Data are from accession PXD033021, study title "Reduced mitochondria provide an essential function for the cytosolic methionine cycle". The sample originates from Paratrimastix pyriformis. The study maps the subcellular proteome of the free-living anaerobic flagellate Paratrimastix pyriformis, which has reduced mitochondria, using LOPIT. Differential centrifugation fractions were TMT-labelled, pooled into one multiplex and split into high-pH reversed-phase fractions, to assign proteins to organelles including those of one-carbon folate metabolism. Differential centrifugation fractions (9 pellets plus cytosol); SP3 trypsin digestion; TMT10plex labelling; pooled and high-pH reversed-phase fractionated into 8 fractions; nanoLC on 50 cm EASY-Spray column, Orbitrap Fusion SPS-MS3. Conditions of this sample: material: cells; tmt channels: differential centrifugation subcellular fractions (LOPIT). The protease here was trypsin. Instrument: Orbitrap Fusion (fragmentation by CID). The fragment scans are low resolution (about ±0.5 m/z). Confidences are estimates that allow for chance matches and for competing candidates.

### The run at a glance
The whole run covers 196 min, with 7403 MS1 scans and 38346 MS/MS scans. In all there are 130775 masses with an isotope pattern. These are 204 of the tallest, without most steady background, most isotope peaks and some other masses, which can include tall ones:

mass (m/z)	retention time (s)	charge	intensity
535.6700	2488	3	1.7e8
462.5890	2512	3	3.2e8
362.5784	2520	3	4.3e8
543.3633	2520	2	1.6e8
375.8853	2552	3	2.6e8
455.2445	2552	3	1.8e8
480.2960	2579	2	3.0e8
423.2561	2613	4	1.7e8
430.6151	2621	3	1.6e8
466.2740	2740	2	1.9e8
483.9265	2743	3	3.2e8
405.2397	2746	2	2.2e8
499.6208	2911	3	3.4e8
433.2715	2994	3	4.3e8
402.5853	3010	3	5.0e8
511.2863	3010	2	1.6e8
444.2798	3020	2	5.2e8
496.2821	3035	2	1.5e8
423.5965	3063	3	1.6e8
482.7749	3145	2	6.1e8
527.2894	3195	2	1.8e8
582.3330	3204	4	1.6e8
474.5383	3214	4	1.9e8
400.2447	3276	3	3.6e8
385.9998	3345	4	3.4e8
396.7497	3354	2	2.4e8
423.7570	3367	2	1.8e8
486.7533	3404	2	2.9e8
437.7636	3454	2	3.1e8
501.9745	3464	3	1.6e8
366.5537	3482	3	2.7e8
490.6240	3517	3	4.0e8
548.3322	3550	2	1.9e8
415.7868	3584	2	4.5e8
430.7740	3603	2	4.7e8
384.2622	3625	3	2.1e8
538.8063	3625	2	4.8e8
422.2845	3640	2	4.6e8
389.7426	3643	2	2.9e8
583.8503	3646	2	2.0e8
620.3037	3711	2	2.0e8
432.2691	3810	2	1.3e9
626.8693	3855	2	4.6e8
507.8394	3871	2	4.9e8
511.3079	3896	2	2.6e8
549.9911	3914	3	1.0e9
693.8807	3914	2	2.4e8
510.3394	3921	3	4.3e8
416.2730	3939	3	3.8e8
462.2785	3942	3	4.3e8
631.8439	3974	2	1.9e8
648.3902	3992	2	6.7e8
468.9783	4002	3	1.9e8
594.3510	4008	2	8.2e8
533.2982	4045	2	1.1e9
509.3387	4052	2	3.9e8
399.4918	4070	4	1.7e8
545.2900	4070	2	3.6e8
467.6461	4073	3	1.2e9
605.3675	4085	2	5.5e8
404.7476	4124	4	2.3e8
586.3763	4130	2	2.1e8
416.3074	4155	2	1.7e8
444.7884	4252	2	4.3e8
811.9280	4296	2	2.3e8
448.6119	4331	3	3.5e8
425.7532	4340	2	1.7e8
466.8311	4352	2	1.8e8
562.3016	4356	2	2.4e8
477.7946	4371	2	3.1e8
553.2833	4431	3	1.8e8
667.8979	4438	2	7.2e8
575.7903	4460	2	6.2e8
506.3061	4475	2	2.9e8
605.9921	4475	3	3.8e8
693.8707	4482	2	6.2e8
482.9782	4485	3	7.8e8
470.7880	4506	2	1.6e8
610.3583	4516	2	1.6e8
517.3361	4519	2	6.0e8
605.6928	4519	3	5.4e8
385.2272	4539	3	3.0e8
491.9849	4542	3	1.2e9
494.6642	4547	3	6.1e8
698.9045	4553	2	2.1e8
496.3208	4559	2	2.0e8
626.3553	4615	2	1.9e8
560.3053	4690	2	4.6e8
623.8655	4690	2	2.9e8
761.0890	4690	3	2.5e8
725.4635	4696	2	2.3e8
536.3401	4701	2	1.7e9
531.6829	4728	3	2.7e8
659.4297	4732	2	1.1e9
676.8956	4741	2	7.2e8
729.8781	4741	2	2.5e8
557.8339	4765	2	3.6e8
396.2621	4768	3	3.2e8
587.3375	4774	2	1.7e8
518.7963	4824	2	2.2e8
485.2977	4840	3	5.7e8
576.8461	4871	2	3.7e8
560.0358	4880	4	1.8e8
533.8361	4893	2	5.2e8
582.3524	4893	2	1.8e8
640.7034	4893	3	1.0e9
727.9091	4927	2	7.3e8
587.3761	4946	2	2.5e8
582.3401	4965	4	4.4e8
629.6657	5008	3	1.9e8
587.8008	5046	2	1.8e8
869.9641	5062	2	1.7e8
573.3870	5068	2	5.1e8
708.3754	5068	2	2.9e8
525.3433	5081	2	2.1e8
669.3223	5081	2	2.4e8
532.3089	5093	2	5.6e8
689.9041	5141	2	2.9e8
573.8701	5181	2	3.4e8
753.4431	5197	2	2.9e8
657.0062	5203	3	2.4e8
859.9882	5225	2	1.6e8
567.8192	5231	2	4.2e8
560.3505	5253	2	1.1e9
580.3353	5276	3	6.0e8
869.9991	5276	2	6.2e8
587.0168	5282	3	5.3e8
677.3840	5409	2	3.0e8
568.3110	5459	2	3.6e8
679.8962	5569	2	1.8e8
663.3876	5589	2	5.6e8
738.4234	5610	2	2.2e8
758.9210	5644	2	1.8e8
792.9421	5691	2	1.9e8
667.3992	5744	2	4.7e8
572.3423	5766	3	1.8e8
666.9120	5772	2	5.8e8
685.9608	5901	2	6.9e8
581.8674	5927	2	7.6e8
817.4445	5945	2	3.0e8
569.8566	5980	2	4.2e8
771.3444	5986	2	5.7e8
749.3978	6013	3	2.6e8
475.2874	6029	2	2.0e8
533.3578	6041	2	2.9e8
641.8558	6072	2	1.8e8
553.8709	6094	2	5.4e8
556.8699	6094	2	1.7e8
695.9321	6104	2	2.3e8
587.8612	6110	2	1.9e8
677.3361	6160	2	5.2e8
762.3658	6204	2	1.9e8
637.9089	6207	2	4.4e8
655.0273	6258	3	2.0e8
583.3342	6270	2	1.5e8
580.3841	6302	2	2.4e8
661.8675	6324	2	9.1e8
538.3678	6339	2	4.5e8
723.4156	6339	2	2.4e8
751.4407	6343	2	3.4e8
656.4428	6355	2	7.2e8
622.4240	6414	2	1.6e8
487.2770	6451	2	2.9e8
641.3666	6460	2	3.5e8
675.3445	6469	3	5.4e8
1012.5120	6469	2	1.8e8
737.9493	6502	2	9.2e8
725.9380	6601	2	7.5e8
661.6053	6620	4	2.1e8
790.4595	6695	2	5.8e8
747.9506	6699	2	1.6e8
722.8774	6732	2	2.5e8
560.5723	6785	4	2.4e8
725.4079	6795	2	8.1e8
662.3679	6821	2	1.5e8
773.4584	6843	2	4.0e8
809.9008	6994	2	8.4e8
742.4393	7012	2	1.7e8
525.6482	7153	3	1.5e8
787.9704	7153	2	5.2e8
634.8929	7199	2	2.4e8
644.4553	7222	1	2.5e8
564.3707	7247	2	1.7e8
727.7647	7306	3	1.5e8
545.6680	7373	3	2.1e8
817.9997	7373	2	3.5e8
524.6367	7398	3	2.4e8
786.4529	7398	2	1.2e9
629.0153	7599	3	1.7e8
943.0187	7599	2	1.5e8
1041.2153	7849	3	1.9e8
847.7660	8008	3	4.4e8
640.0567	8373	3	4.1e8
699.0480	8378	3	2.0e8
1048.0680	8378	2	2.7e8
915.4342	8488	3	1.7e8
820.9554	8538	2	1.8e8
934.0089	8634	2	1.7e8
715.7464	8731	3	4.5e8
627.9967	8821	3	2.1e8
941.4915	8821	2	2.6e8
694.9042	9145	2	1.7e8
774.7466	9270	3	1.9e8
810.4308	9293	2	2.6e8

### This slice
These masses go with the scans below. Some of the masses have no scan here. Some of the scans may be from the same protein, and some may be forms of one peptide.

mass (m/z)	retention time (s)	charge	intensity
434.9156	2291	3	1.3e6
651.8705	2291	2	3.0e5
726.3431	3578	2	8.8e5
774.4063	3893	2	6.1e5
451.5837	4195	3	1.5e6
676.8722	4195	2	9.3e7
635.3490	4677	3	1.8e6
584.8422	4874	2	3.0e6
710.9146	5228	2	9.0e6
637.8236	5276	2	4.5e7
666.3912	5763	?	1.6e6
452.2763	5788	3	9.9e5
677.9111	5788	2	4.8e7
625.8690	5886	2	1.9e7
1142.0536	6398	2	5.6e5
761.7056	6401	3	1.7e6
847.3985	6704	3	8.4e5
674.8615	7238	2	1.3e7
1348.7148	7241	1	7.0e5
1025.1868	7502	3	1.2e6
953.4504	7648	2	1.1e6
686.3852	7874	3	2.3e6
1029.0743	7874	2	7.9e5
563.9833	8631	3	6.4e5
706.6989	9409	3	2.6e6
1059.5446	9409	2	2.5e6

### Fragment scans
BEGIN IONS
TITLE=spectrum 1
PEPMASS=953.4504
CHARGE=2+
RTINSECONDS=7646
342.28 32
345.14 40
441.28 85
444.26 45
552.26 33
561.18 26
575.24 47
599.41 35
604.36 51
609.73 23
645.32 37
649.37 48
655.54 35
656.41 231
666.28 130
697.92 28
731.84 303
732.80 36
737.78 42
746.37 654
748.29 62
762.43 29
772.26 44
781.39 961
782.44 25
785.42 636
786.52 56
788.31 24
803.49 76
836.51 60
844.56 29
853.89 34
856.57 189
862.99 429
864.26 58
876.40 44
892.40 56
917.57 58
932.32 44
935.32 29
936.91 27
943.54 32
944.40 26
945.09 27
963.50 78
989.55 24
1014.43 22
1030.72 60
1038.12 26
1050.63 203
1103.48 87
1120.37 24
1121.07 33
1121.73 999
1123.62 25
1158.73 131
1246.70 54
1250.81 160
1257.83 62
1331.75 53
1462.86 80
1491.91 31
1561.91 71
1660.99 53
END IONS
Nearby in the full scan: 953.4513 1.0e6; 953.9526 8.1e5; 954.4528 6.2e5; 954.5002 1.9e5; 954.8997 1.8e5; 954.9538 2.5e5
Assignments: 345.14 y2+ +YY, 444.26 y3+ +V, 575.24 y4+ +M, 785.42 y6+ +PL, 856.57 y7+ +A, 943.54 y8+ +S, 645.32 b4+, 892.40 b6+ +SC(+57.02), 963.50 b7+ +A, 1050.63 b8+ +S, 1121.73 b9+ +A, 1331.75 b11+ +PL, 1462.86 b12+ +M, 1561.91 b13+ +V, 1103.48 b9-H2O+, 786.52 y6+ M+1
Top hit: (+229.16)-AQSESC(+57.02)ASAPLMVYY
Confidence: 99%

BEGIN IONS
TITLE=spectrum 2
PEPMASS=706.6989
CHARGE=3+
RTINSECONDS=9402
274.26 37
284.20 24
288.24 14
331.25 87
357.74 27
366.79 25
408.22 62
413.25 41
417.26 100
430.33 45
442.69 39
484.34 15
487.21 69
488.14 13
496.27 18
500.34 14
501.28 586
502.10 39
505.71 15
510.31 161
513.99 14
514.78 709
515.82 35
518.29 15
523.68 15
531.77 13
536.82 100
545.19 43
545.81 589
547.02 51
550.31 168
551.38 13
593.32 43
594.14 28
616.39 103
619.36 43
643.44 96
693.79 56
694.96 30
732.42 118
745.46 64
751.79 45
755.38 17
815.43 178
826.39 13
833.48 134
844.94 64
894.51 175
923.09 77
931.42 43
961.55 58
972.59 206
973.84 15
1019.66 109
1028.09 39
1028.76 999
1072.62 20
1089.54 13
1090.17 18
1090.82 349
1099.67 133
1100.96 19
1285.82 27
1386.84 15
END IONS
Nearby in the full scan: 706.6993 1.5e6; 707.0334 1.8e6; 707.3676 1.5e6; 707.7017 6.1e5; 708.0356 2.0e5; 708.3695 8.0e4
Assignments: 274.26 y2+ +VR, 331.25 y3+ +G, 430.33 y4+ +V, 616.39 y5+ +W, 745.46 y6+ +E, 931.42 y7+ +W, 1028.76 y8+ +P, 514.78 y8++, 1099.67 y9+ +A, 550.31 y9++, 1285.82 y10+ +W, 643.44 y10++, 1386.84 y11+ +T, 693.79 y11++, 518.29 b3+ +(+229.16)-GAC(+57.02), 619.36 b4+ +T, 732.42 b5+ +L, 366.79 b5++, 833.48 b6+ +T, 417.26 b6++, 1019.66 b7+ +W, 510.31 b7++, 545.81 b8++ +A, 844.94 b12++, 894.51 b13++ +V, 923.09 b14++ +G, 972.59 b15++ +V, 413.25 y4-NH3+, 815.43 b6-H2O+, 536.82 b8-H2O++
Top hit: (+229.16)-GAC(+57.02)TLTWAPWEWVGVR
Confidence: 99%

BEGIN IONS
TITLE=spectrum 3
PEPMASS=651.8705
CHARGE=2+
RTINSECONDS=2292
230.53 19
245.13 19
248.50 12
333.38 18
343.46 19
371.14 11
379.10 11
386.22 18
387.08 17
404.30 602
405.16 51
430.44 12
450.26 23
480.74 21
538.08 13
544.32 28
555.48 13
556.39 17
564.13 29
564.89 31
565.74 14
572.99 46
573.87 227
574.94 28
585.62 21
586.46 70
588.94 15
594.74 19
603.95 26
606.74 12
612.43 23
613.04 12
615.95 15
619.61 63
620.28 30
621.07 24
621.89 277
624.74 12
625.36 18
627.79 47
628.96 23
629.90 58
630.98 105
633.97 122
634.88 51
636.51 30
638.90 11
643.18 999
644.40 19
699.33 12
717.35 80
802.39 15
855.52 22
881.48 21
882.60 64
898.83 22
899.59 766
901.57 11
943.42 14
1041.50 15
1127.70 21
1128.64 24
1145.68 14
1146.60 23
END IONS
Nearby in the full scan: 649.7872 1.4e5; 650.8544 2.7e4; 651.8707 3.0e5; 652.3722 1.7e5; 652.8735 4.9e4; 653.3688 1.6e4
Assignments: 404.30 y4+, 620.28 y6+ +TD, 717.35 y7+ +P, 480.74 y9++ +SR, 586.46 b3+ +(+229.16)-ISR, 899.59 b6+ +PTD, 1128.64 b9+ +AAS, 564.89 b9++, 855.52 y8-H2O+, 881.48 b6-H2O+, 882.60 b6-NH3+, 643.18 p-H2O++, 405.16 y4+ M+1
Top hit: (+229.16)-ISRPTDAASR
Confidence: 99%

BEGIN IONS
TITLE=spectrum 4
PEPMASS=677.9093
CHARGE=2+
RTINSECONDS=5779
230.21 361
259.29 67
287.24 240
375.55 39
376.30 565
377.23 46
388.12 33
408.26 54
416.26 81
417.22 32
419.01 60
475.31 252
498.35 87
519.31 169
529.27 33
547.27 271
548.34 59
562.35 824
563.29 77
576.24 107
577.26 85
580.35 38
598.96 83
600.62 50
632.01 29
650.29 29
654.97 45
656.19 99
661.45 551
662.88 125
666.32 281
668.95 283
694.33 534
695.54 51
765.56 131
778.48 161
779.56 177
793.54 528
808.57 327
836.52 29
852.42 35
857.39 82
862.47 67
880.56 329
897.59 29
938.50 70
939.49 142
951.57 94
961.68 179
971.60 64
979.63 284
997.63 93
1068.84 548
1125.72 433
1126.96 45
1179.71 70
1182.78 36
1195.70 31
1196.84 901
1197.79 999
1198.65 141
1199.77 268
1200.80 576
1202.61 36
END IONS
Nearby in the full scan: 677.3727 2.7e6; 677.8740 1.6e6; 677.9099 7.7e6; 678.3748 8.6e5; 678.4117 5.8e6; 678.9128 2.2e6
Assignments: 376.30 y1+ +K(+229.16), 475.31 y2+ +V, 562.35 y3+ +S, 661.45 y4+ +V, 808.57 y5+ +F, 971.60 y6+ +Y, 1068.84 y7+ +P, 287.24 b1+ +(+229.16)-G, 547.27 b3+ +PY, 694.33 b4+ +F, 793.54 b5+ +V, 880.56 b6+ +S, 979.63 b7+ +V, 529.27 b3-H2O+, 862.47 b6-H2O+, 961.68 b7-H2O+, 259.29 a1+, 519.31 a3+, 666.32 a4+, 765.56 a5+, 852.42 a6+, 951.57 a7+, 668.95 p-H2O++, 377.23 y1+ M+1, 548.34 b3+ M+1, 563.29 y3+ M+1
Top hit: (+229.16)-GPYFVSVK(+229.16)
Confidence: 99%

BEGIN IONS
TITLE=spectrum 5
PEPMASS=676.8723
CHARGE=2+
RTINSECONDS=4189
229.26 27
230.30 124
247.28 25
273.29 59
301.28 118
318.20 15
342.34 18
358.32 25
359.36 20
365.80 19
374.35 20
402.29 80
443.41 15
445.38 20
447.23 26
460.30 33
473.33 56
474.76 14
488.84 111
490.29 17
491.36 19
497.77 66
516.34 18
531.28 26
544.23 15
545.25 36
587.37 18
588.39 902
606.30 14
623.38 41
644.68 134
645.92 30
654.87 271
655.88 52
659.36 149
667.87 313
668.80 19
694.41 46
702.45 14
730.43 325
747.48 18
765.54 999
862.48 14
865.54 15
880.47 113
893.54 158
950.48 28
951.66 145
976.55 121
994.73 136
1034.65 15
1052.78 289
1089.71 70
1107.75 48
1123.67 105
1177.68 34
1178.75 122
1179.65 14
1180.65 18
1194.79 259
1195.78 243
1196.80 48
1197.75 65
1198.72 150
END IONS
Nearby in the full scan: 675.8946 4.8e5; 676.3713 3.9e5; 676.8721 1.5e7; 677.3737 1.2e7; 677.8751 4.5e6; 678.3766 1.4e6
Assignments: 460.30 y4+, 623.38 y5+ +Y, 694.41 y6+ +A, 765.54 y7+ +A, 880.47 y8+ +D, 951.66 y9+ +A, 1052.78 y10+ +T, 301.28 b1+ +(+229.16)-A, 402.29 b2+ +T, 473.33 b3+ +A, 588.39 b4+ +D, 659.36 b5+ +A, 730.43 b6+ +A, 893.54 b7+ +Y, 994.73 b8+ +T, 1107.75 b9+ +I, 1178.75 b10+ +A, 229.26 y2-NH3+, 976.55 b8-H2O+, 1089.71 b9-H2O+, 273.29 a1+, 374.35 a2+, 445.38 a3+, 667.87 p-H2O++, 1179.65 b10+ M+1
Top hit: (+229.16)-ATADAAYTIAR
Confidence: 99%

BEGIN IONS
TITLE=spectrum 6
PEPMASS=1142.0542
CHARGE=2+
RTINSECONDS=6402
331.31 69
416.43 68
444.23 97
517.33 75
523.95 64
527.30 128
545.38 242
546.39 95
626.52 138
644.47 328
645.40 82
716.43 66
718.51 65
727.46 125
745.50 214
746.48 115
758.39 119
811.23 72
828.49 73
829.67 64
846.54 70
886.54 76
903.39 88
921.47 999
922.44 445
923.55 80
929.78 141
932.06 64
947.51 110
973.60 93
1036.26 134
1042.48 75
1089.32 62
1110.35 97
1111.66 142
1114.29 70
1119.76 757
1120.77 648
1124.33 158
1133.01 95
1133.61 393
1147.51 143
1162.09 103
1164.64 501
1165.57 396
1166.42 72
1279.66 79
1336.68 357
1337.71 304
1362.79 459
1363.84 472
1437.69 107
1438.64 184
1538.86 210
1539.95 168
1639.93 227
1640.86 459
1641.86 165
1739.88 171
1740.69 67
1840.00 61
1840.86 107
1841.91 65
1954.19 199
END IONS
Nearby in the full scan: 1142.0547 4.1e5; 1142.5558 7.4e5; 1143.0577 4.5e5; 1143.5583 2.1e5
Assignments: 758.39 y6+, 921.47 y7+ +Y, 1164.64 y9+ +QD, 1279.66 y10+ +D, 1336.68 y11+ +G, 1437.69 y12+ +T, 1538.86 y13+ +T, 1639.93 y14+ +T, 1840.00 y16+ +TV, 331.31 b1+ +(+229.16)-T, 444.23 b2+ +L, 545.38 b3+ +T, 644.47 b4+ +V, 745.50 b5+ +T, 846.54 b6+ +T, 947.51 b7+ +T, 1119.76 b9+ +GD, 1362.79 b11+ +QD, 1147.51 y9-NH3+, 527.30 b3-H2O+, 626.52 b4-H2O+, 727.46 b5-H2O+, 828.49 b6-H2O+, 929.78 b7-H2O+, 416.43 a2+, 517.33 a3+, 1133.01 p-H2O++, 546.39 b3+ M+1, 645.40 b4+ M+1, 746.48 b5+ M+1, 922.44 y7+ M+1, 1120.77 b9+ M+1, 1165.57 y9+ M+1, 1337.71 y11+ M+1, 1363.84 b11+ M+1, 1539.95 y13+ M+1
Top hit: (+229.16)-TLTVTTTGDQDYSFYGER
Confidence: 99%

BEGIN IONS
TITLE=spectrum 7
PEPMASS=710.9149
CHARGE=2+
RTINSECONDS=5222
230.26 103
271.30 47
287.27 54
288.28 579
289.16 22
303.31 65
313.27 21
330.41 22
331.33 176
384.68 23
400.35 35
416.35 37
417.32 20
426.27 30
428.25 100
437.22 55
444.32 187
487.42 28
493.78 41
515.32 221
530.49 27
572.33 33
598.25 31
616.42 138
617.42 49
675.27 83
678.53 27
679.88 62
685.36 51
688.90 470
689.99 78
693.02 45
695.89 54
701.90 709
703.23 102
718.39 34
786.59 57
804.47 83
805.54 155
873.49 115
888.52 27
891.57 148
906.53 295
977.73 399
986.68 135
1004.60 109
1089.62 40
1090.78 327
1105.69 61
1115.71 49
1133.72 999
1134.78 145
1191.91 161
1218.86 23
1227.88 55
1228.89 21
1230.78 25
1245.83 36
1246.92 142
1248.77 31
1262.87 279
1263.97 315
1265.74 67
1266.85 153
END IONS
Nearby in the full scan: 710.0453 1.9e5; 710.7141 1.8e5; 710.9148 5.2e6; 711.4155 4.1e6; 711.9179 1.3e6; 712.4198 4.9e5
Assignments: 288.28 y2+ +IR, 417.32 y3+ +E, 530.49 y4+ +L, 718.39 y6+ +TS, 805.54 y7+ +S, 906.53 y8+ +T, 977.73 y9+ +A, 1090.78 y10+ +L, 331.33 b1+ +(+229.16)-T, 444.32 b2+ +L, 515.32 b3+ +A, 616.42 b4+ +T, 804.47 b6+ +ST, 891.57 b7+ +S, 1004.60 b8+ +L, 1133.72 b9+ +E, 1246.92 b10+ +I, 271.30 y2-NH3+, 400.35 y3-NH3+, 888.52 y8-H2O+, 426.27 b2-H2O+, 786.59 b6-H2O+, 873.49 b7-H2O+, 986.68 b8-H2O+, 1115.71 b9-H2O+, 303.31 a1+, 416.35 a2+, 487.42 a3+, 1105.69 a9+, 1218.86 a10+, 701.90 p-H2O++, 1134.78 b9+ M+1
Top hit: (+229.16)-TLATSTSLEIR
Confidence: 99%

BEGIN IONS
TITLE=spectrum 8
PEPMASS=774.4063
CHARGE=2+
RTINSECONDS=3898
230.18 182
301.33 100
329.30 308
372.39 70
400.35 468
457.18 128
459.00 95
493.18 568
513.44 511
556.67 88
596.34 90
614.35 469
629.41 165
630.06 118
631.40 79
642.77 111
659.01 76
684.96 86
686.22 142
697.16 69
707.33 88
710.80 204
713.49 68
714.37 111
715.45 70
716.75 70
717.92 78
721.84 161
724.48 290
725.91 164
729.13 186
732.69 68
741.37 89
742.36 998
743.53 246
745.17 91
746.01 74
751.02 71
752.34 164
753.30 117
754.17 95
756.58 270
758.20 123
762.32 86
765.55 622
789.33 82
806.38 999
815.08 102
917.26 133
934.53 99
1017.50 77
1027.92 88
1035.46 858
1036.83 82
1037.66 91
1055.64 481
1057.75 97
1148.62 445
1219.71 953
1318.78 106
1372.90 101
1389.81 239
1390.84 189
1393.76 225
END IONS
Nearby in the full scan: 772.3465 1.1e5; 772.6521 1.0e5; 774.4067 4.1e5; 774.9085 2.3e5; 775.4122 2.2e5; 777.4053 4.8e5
Assignments: 493.18 y4+, 806.38 y7+ +PSE, 934.53 y8+ +Q, 1035.46 y9+ +T, 1148.62 y10+ +L, 1219.71 y11+ +A, 329.30 b1+ +(+229.16)-V, 400.35 b2+ +A, 513.44 b3+ +L, 614.35 b4+ +T, 742.36 b5+ +Q, 1055.64 b8+ +PSE, 789.33 y7-NH3+, 1017.50 y9-H2O+, 724.48 b5-H2O+, 1037.66 b8-H2O+, 301.33 a1+, 372.39 a2+, 765.55 p-H2O++, 743.53 b5+ M+1
Top hit: (+229.16)-VALTQPSEGC(+57.02)TR
Confidence: 99%

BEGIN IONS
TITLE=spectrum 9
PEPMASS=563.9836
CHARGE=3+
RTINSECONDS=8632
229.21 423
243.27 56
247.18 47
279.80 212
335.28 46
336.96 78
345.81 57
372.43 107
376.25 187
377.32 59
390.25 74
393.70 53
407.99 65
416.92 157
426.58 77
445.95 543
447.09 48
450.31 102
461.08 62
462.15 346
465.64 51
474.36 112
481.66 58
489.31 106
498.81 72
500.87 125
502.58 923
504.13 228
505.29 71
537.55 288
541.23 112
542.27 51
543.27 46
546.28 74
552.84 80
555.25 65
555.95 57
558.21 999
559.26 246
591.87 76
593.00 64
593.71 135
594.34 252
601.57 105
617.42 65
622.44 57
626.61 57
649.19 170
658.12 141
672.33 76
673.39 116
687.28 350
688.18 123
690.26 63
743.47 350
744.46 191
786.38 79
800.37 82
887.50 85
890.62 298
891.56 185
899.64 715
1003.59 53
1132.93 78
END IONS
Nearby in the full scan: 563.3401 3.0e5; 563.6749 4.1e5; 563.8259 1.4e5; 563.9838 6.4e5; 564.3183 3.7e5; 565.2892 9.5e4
Assignments: 461.08 y4+, 558.21 y5+ +P, 279.80 y5++, 687.28 y6+ +E, 800.37 y7+ +L, 474.36 y8++ +F, 673.39 y12++, 672.33 b4+, 743.47 b5+ +A, 890.62 b6+ +F, 445.95 b6++, 1003.59 b7+ +L, 502.58 b7++, 500.87 y9-H2O++, 541.23 b3-H2O+ or y5-NH3+, 688.18 y6+ M+1, 744.46 b5+ M+1, 891.56 b6+ M+1
Top hit: (+229.16)-DTLLAFLEPTANR
Confidence: 99%

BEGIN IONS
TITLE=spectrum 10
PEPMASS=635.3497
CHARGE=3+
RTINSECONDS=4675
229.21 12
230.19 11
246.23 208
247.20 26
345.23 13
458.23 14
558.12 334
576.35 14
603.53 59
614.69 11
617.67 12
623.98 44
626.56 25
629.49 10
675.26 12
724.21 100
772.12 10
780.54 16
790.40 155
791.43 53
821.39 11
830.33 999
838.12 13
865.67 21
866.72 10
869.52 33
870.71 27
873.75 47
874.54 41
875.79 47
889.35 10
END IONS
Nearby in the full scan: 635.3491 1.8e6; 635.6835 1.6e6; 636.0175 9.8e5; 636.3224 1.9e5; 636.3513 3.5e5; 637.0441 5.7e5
Assignments: 246.23 y2+ +AR, 558.12 y8++, 345.23 b1+ +(+229.16)-D, 576.35 b3+ +C(+57.02)A, 790.40 b5+ +VD, 724.21 b9++, 830.33 b11++ +PD, 865.67 b12++ +A, 791.43 b5+ M+1
Top hit: (+229.16)-DC(+57.02)AVDVSIK(+229.16)PDAR
Confidence: 99%

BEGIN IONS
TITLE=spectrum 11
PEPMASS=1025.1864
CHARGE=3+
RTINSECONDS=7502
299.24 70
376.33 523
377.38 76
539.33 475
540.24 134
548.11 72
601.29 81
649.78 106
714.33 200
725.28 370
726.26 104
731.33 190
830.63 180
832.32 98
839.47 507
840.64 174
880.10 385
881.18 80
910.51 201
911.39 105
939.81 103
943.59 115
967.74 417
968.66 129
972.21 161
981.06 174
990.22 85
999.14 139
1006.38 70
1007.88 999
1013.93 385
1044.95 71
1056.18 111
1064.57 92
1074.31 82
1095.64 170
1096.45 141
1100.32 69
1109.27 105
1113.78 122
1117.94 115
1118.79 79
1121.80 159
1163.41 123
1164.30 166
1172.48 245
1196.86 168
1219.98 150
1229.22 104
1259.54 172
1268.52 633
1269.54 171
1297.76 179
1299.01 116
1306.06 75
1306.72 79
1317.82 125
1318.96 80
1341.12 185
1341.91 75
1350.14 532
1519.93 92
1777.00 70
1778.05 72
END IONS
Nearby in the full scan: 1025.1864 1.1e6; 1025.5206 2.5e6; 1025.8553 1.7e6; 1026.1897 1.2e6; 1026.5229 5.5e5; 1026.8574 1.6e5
Assignments: 376.33 y1+ +K(+229.16), 539.33 y2+ +Y, 725.28 y3+ +W, 839.47 y4+ +N, 910.51 y5+ +A, 967.74 y6+ +G, 1095.64 y8+ +AG, 1297.76 y10+ +TT, 1064.57 y18++, 1121.80 y19++ +N, 299.24 b3+ +NLA, 731.33 b7+, 1317.82 b12+, 1777.00 b17+, 939.81 b18++ +T, 990.22 b19++ +T, 1117.94 b23++, 1268.52 b25++ +NW, 1350.14 b26++ +Y, 601.29 b6-NH3+, 714.33 b7-NH3+, 830.63 b16-H2O++, 880.10 b17-H2O++, 981.06 b19-H2O++, 1044.95 b21-H2O++, 1109.27 b23-H2O++, 1172.48 y20++ or b11-NH3+, 1341.12 b26-H2O++ or b26-NH3++, 377.38 y1+ M+1, 540.24 y2+ M+1, 726.26 y3+ M+1, 840.64 y4+ M+1, 911.39 y5+ M+1, 968.66 y6+ M+1, 1096.45 y8+ M+1, 1318.96 b12+ M+1, 1778.05 b17+ M+1
Top hit: NLAFTALTNDQQTTGTVTTAGGANWYK(+229.16)
Confidence: 99%

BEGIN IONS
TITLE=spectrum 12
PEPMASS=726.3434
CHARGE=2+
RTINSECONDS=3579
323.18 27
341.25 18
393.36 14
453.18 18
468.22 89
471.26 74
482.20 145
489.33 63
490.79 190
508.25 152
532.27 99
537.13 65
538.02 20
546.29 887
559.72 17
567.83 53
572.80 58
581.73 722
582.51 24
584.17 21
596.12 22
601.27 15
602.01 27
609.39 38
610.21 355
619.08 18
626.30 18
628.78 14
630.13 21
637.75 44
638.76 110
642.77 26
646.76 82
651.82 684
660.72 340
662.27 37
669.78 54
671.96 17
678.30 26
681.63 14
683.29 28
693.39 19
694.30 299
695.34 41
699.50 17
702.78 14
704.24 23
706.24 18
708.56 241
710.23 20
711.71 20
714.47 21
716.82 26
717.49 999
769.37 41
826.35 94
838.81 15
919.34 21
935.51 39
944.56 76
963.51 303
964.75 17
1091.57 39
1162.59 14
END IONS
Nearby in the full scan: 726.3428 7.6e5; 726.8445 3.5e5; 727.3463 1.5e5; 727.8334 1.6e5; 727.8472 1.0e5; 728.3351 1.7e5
Assignments: 489.33 y5+, 683.29 y7+ +GH, 944.56 y9+ +TC(+57.02), 508.25 b2+ +(+229.16)-YD, 769.37 b4+ +TC(+57.02), 826.35 b5+ +G, 963.51 b6+ +H, 482.20 b6++, 1091.57 b7+ +Q, 546.29 b7++, 610.21 b9++ +AG, 660.72 b10++ +T, 471.26 y5-H2O+, 935.51 a6+, 717.49 p-H2O++
Top hit: (+229.16)-YDTC(+57.02)GHQAGTL
Confidence: 99%

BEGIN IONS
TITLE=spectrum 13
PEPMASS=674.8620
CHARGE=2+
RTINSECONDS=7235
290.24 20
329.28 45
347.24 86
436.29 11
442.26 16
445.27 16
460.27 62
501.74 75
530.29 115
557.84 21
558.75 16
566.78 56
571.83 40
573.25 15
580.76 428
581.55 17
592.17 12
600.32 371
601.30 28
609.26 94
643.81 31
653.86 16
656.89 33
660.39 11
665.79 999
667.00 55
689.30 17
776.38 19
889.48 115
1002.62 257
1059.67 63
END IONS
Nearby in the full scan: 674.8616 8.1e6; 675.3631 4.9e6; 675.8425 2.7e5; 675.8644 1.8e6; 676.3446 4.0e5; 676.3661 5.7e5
Assignments: 290.24 y3+ +TGL, 347.24 y4+ +G, 460.27 y5+ +L, 776.38 b5+, 889.48 b6+ +L, 1002.62 b7+ +L, 1059.67 b8+ +G, 329.28 y4-H2O+, 442.26 y5-H2O+, 665.79 p-H2O++
Top hit: (+229.16)-SNEESLLGTGL
Confidence: 99%

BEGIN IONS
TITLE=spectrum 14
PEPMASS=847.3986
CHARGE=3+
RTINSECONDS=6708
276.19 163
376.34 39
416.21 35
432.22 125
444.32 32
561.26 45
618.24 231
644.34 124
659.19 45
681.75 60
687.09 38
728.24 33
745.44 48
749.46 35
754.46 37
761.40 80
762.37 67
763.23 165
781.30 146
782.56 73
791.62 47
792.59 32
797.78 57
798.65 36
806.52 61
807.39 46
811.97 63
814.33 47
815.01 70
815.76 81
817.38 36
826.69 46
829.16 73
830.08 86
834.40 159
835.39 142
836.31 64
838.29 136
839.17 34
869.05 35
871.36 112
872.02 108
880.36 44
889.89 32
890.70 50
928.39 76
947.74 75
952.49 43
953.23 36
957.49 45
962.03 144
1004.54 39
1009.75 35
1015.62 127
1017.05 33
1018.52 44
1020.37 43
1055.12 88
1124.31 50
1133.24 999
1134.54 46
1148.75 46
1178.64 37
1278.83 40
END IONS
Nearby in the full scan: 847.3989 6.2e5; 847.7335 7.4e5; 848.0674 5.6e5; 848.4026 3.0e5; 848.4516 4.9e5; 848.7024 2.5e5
Relative to scan 6, this peptide measures about 257.08 Da heavier. Recurring here: scan 6's b2+, b4+, b5+ and b7+. Shifted by that mass: scan 6's y6+ to 1015.62 (y8+ here), y7+ to 1178.64 (y9+ here).
Assignments: 276.19 y2+ +PC(+57.02), 432.22 y3+ +R, 561.26 y4+ +E, 618.24 y5+ +G, 781.30 y6+ +Y, 928.39 y7+ +F, 1015.62 y8+ +S, 1178.64 y9+ +Y, 444.32 b2+ +(+229.16)-TL, 644.34 b4+ +TV, 745.44 b5+ +T, 947.74 b7+ +TT, 1004.54 b8+ +G, 962.03 b15++, 1055.12 b17++ +GE, 1133.24 b18++ +R, 871.36 b14-H2O++, 416.21 a2+, 763.23 y6-H2O+ or b12++
Top hit: (+229.16)-TLTVTTTGDQDYSFYGERPC(+57.02)
Confidence: 99%

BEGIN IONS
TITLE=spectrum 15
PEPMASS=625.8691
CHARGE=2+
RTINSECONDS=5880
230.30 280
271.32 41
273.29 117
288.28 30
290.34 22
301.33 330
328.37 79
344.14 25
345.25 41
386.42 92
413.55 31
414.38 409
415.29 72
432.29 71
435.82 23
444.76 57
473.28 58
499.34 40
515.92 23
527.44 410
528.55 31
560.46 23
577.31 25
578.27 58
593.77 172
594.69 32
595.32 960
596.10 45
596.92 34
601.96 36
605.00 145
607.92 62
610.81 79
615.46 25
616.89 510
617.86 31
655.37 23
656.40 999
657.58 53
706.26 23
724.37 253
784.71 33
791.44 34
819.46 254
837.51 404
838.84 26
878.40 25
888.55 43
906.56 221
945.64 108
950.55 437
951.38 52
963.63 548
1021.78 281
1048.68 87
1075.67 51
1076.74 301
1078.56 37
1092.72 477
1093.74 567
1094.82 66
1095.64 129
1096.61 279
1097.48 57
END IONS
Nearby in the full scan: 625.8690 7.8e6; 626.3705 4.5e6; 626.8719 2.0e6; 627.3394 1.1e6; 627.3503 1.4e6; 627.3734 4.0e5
Assignments: 288.28 y2+ +IR, 345.25 y3+ +G, 432.29 y4+ +S, 595.32 y5+ +Y, 724.37 y6+ +E, 837.51 y7+ +L, 950.55 y8+ +L, 301.33 b1+ +(+229.16)-A, 414.38 b2+ +L, 527.44 b3+ +L, 656.40 b4+ +E, 906.56 b6+ +YS, 963.63 b7+ +G, 1076.74 b8+ +I, 271.32 y2-NH3+, 577.31 y5-H2O+, 578.27 y5-NH3+, 888.55 b6-H2O+, 945.64 b7-H2O+, 273.29 a1+, 386.42 a2+, 499.34 a3+, 1048.68 a8+, 819.46 b5+ or y7-H2O+, 616.89 p-H2O++, 528.55 b3+ M+1, 657.58 b4+ M+1, 951.38 y8+ M+1
Top hit: (+229.16)-ALLEYSGIR
Confidence: 99%

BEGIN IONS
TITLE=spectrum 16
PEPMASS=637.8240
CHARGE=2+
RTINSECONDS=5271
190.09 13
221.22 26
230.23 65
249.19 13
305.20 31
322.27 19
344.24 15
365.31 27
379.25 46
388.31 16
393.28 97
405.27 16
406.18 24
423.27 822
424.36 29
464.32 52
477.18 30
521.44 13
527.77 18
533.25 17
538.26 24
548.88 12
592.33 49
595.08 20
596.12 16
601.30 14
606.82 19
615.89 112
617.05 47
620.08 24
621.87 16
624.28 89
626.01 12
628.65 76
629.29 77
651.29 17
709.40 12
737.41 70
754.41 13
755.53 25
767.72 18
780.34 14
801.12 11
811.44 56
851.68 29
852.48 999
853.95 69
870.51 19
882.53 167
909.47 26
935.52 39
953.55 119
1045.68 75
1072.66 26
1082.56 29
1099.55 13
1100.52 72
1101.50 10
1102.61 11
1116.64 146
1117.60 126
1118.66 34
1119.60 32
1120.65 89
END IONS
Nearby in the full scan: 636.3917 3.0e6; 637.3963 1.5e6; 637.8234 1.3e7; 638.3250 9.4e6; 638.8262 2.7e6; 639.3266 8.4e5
Assignments: 322.27 y2+ +FR, 423.27 y3+ +T, 538.26 y4+ +D, 811.44 y6+ +C(+57.02)L, 882.53 y7+ +A, 393.28 b1+ +(+229.16)-Y, 464.32 b2+ +A, 624.28 b3+ +C(+57.02), 737.41 b4+ +L, 852.48 b5+ +D, 953.55 b6+ +T, 1100.52 b7+ +F, 305.20 y2-NH3+, 935.52 b6-H2O+, 1082.56 b7-H2O+, 365.31 a1+, 1072.66 a7+, 424.36 y3+ M+1, 1101.50 b7+ M+1
Top hit: (+229.16)-YAC(+57.02)LDTFR
Confidence: 99%

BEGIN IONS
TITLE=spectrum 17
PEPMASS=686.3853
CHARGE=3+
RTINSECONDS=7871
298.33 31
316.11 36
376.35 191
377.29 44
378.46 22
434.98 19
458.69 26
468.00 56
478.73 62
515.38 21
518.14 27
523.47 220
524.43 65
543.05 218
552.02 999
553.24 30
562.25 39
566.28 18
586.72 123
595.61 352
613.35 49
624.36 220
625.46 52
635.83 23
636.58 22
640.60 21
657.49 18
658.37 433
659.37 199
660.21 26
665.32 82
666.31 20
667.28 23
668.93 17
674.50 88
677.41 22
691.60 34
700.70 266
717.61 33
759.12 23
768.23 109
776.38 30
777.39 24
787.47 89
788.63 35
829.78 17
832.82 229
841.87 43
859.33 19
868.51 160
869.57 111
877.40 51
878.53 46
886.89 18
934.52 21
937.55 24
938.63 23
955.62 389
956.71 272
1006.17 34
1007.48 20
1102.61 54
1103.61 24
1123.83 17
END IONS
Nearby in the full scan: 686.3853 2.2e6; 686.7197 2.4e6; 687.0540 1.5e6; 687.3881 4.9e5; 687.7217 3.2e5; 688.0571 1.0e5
Assignments: 376.35 y1+ +K(+229.16), 523.47 y2+ +F, 624.36 y3+ +T, 787.47 y4+ +Y, 934.52 y5+ +M(+15.99), 1102.61 y7+ +PA, 552.02 y7++, 595.61 y8++ +S, 700.70 y10++ +PI, 658.37 b4+, 868.51 b6+ +PI, 955.62 b7+ +S, 635.83 b10++ +PAM(+15.99), 768.23 b12++ +YT, 543.05 y7-H2O++, 937.55 b7-H2O+, 377.29 y1+ M+1, 524.43 y2+ M+1, 625.46 y3+ M+1, 659.37 b4+ M+1, 788.63 y4+ M+1, 869.57 b6+ M+1, 956.71 b7+ M+1, 1103.61 y7+ M+1
Top hit: (+229.16)-DITVPISPAM(+15.99)YTFK(+229.16)
Confidence: 99%

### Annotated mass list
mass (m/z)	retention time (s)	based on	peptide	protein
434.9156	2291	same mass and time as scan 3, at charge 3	(+229.16)-ISRPTDAASR	Tenascin (A0ABQ8UT77)
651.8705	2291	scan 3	(+229.16)-ISRPTDAASR	Tenascin (A0ABQ8UT77)
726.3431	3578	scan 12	(+229.16)-YDTC(+57.02)GHQAGTL	Tenascin (A0ABQ8UT77)
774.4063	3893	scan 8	(+229.16)-VALTQPSEGC(+57.02)TR	Tenascin (A0ABQ8UT77)
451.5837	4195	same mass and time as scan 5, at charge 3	(+229.16)-ATADAAYTIAR	Tenascin (A0ABQ8UT77)
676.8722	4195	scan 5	(+229.16)-ATADAAYTIAR	Tenascin (A0ABQ8UT77)
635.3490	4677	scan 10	(+229.16)-DC(+57.02)AVDVSIK(+229.16)PDAR	Tenascin (A0ABQ8UT77)
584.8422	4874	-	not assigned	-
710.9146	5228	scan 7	(+229.16)-TLATSTSLEIR	Tenascin (A0ABQ8UT77)
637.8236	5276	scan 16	(+229.16)-YAC(+57.02)LDTFR	Tenascin (A0ABQ8UT77)
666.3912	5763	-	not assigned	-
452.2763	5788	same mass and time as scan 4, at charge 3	(+229.16)-GPYFVSVK(+229.16)	Tenascin (A0ABQ8UT77)
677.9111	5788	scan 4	(+229.16)-GPYFVSVK(+229.16)	Tenascin (A0ABQ8UT77)
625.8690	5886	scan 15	(+229.16)-ALLEYSGIR	Tenascin (A0ABQ8UT77)
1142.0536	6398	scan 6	(+229.16)-TLTVTTTGDQDYSFYGER	Tenascin (A0ABQ8UT77)
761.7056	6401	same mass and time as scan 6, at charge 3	(+229.16)-TLTVTTTGDQDYSFYGER	Tenascin (A0ABQ8UT77)
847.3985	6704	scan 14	(+229.16)-TLTVTTTGDQDYSFYGERPC(+57.02)	Tenascin (A0ABQ8UT77)
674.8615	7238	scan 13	(+229.16)-SNEESLLGTGL	Tenascin (A0ABQ8UT77)
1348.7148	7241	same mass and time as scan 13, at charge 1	(+229.16)-SNEESLLGTGL	Tenascin (A0ABQ8UT77)
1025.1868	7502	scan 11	NLAFTALTNDQQTTGTVTTAGGANWYK(+229.16)	Tenascin (A0ABQ8UT77)
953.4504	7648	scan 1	(+229.16)-AQSESC(+57.02)ASAPLMVYY	Tenascin (A0ABQ8UT77)
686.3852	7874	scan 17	(+229.16)-DITVPISPAM(+15.99)YTFK(+229.16)	Tenascin (A0ABQ8UT77)
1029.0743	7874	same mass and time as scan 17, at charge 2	(+229.16)-DITVPISPAM(+15.99)YTFK(+229.16)	Tenascin (A0ABQ8UT77)
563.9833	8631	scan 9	(+229.16)-DTLLAFLEPTANR	Tenascin (A0ABQ8UT77)
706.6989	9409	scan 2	(+229.16)-GAC(+57.02)TLTWAPWEWVGVR	Tenascin (A0ABQ8UT77)
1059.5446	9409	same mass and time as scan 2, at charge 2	(+229.16)-GAC(+57.02)TLTWAPWEWVGVR	Tenascin (A0ABQ8UT77)

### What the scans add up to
- Scans 1, 2, 3, 4, 5, 6, 7, 8, 9, 10, 11, 12, 13, 14, 15, 16 and 17: 17 peptides of Tenascin (PAPYR_951, A0ABQ8UT77). These scans cover residues 1742-1760, 1924-1934, 2073-2087, 2187-2198, 2265-2273, 2313-2332, 2347-2362, 2462-2472, 2627-2640, 2652-2661, 2736-2762, 2927-2939, 3035-3042, 3073-3085 and 3564-3574 of its 3574 residues.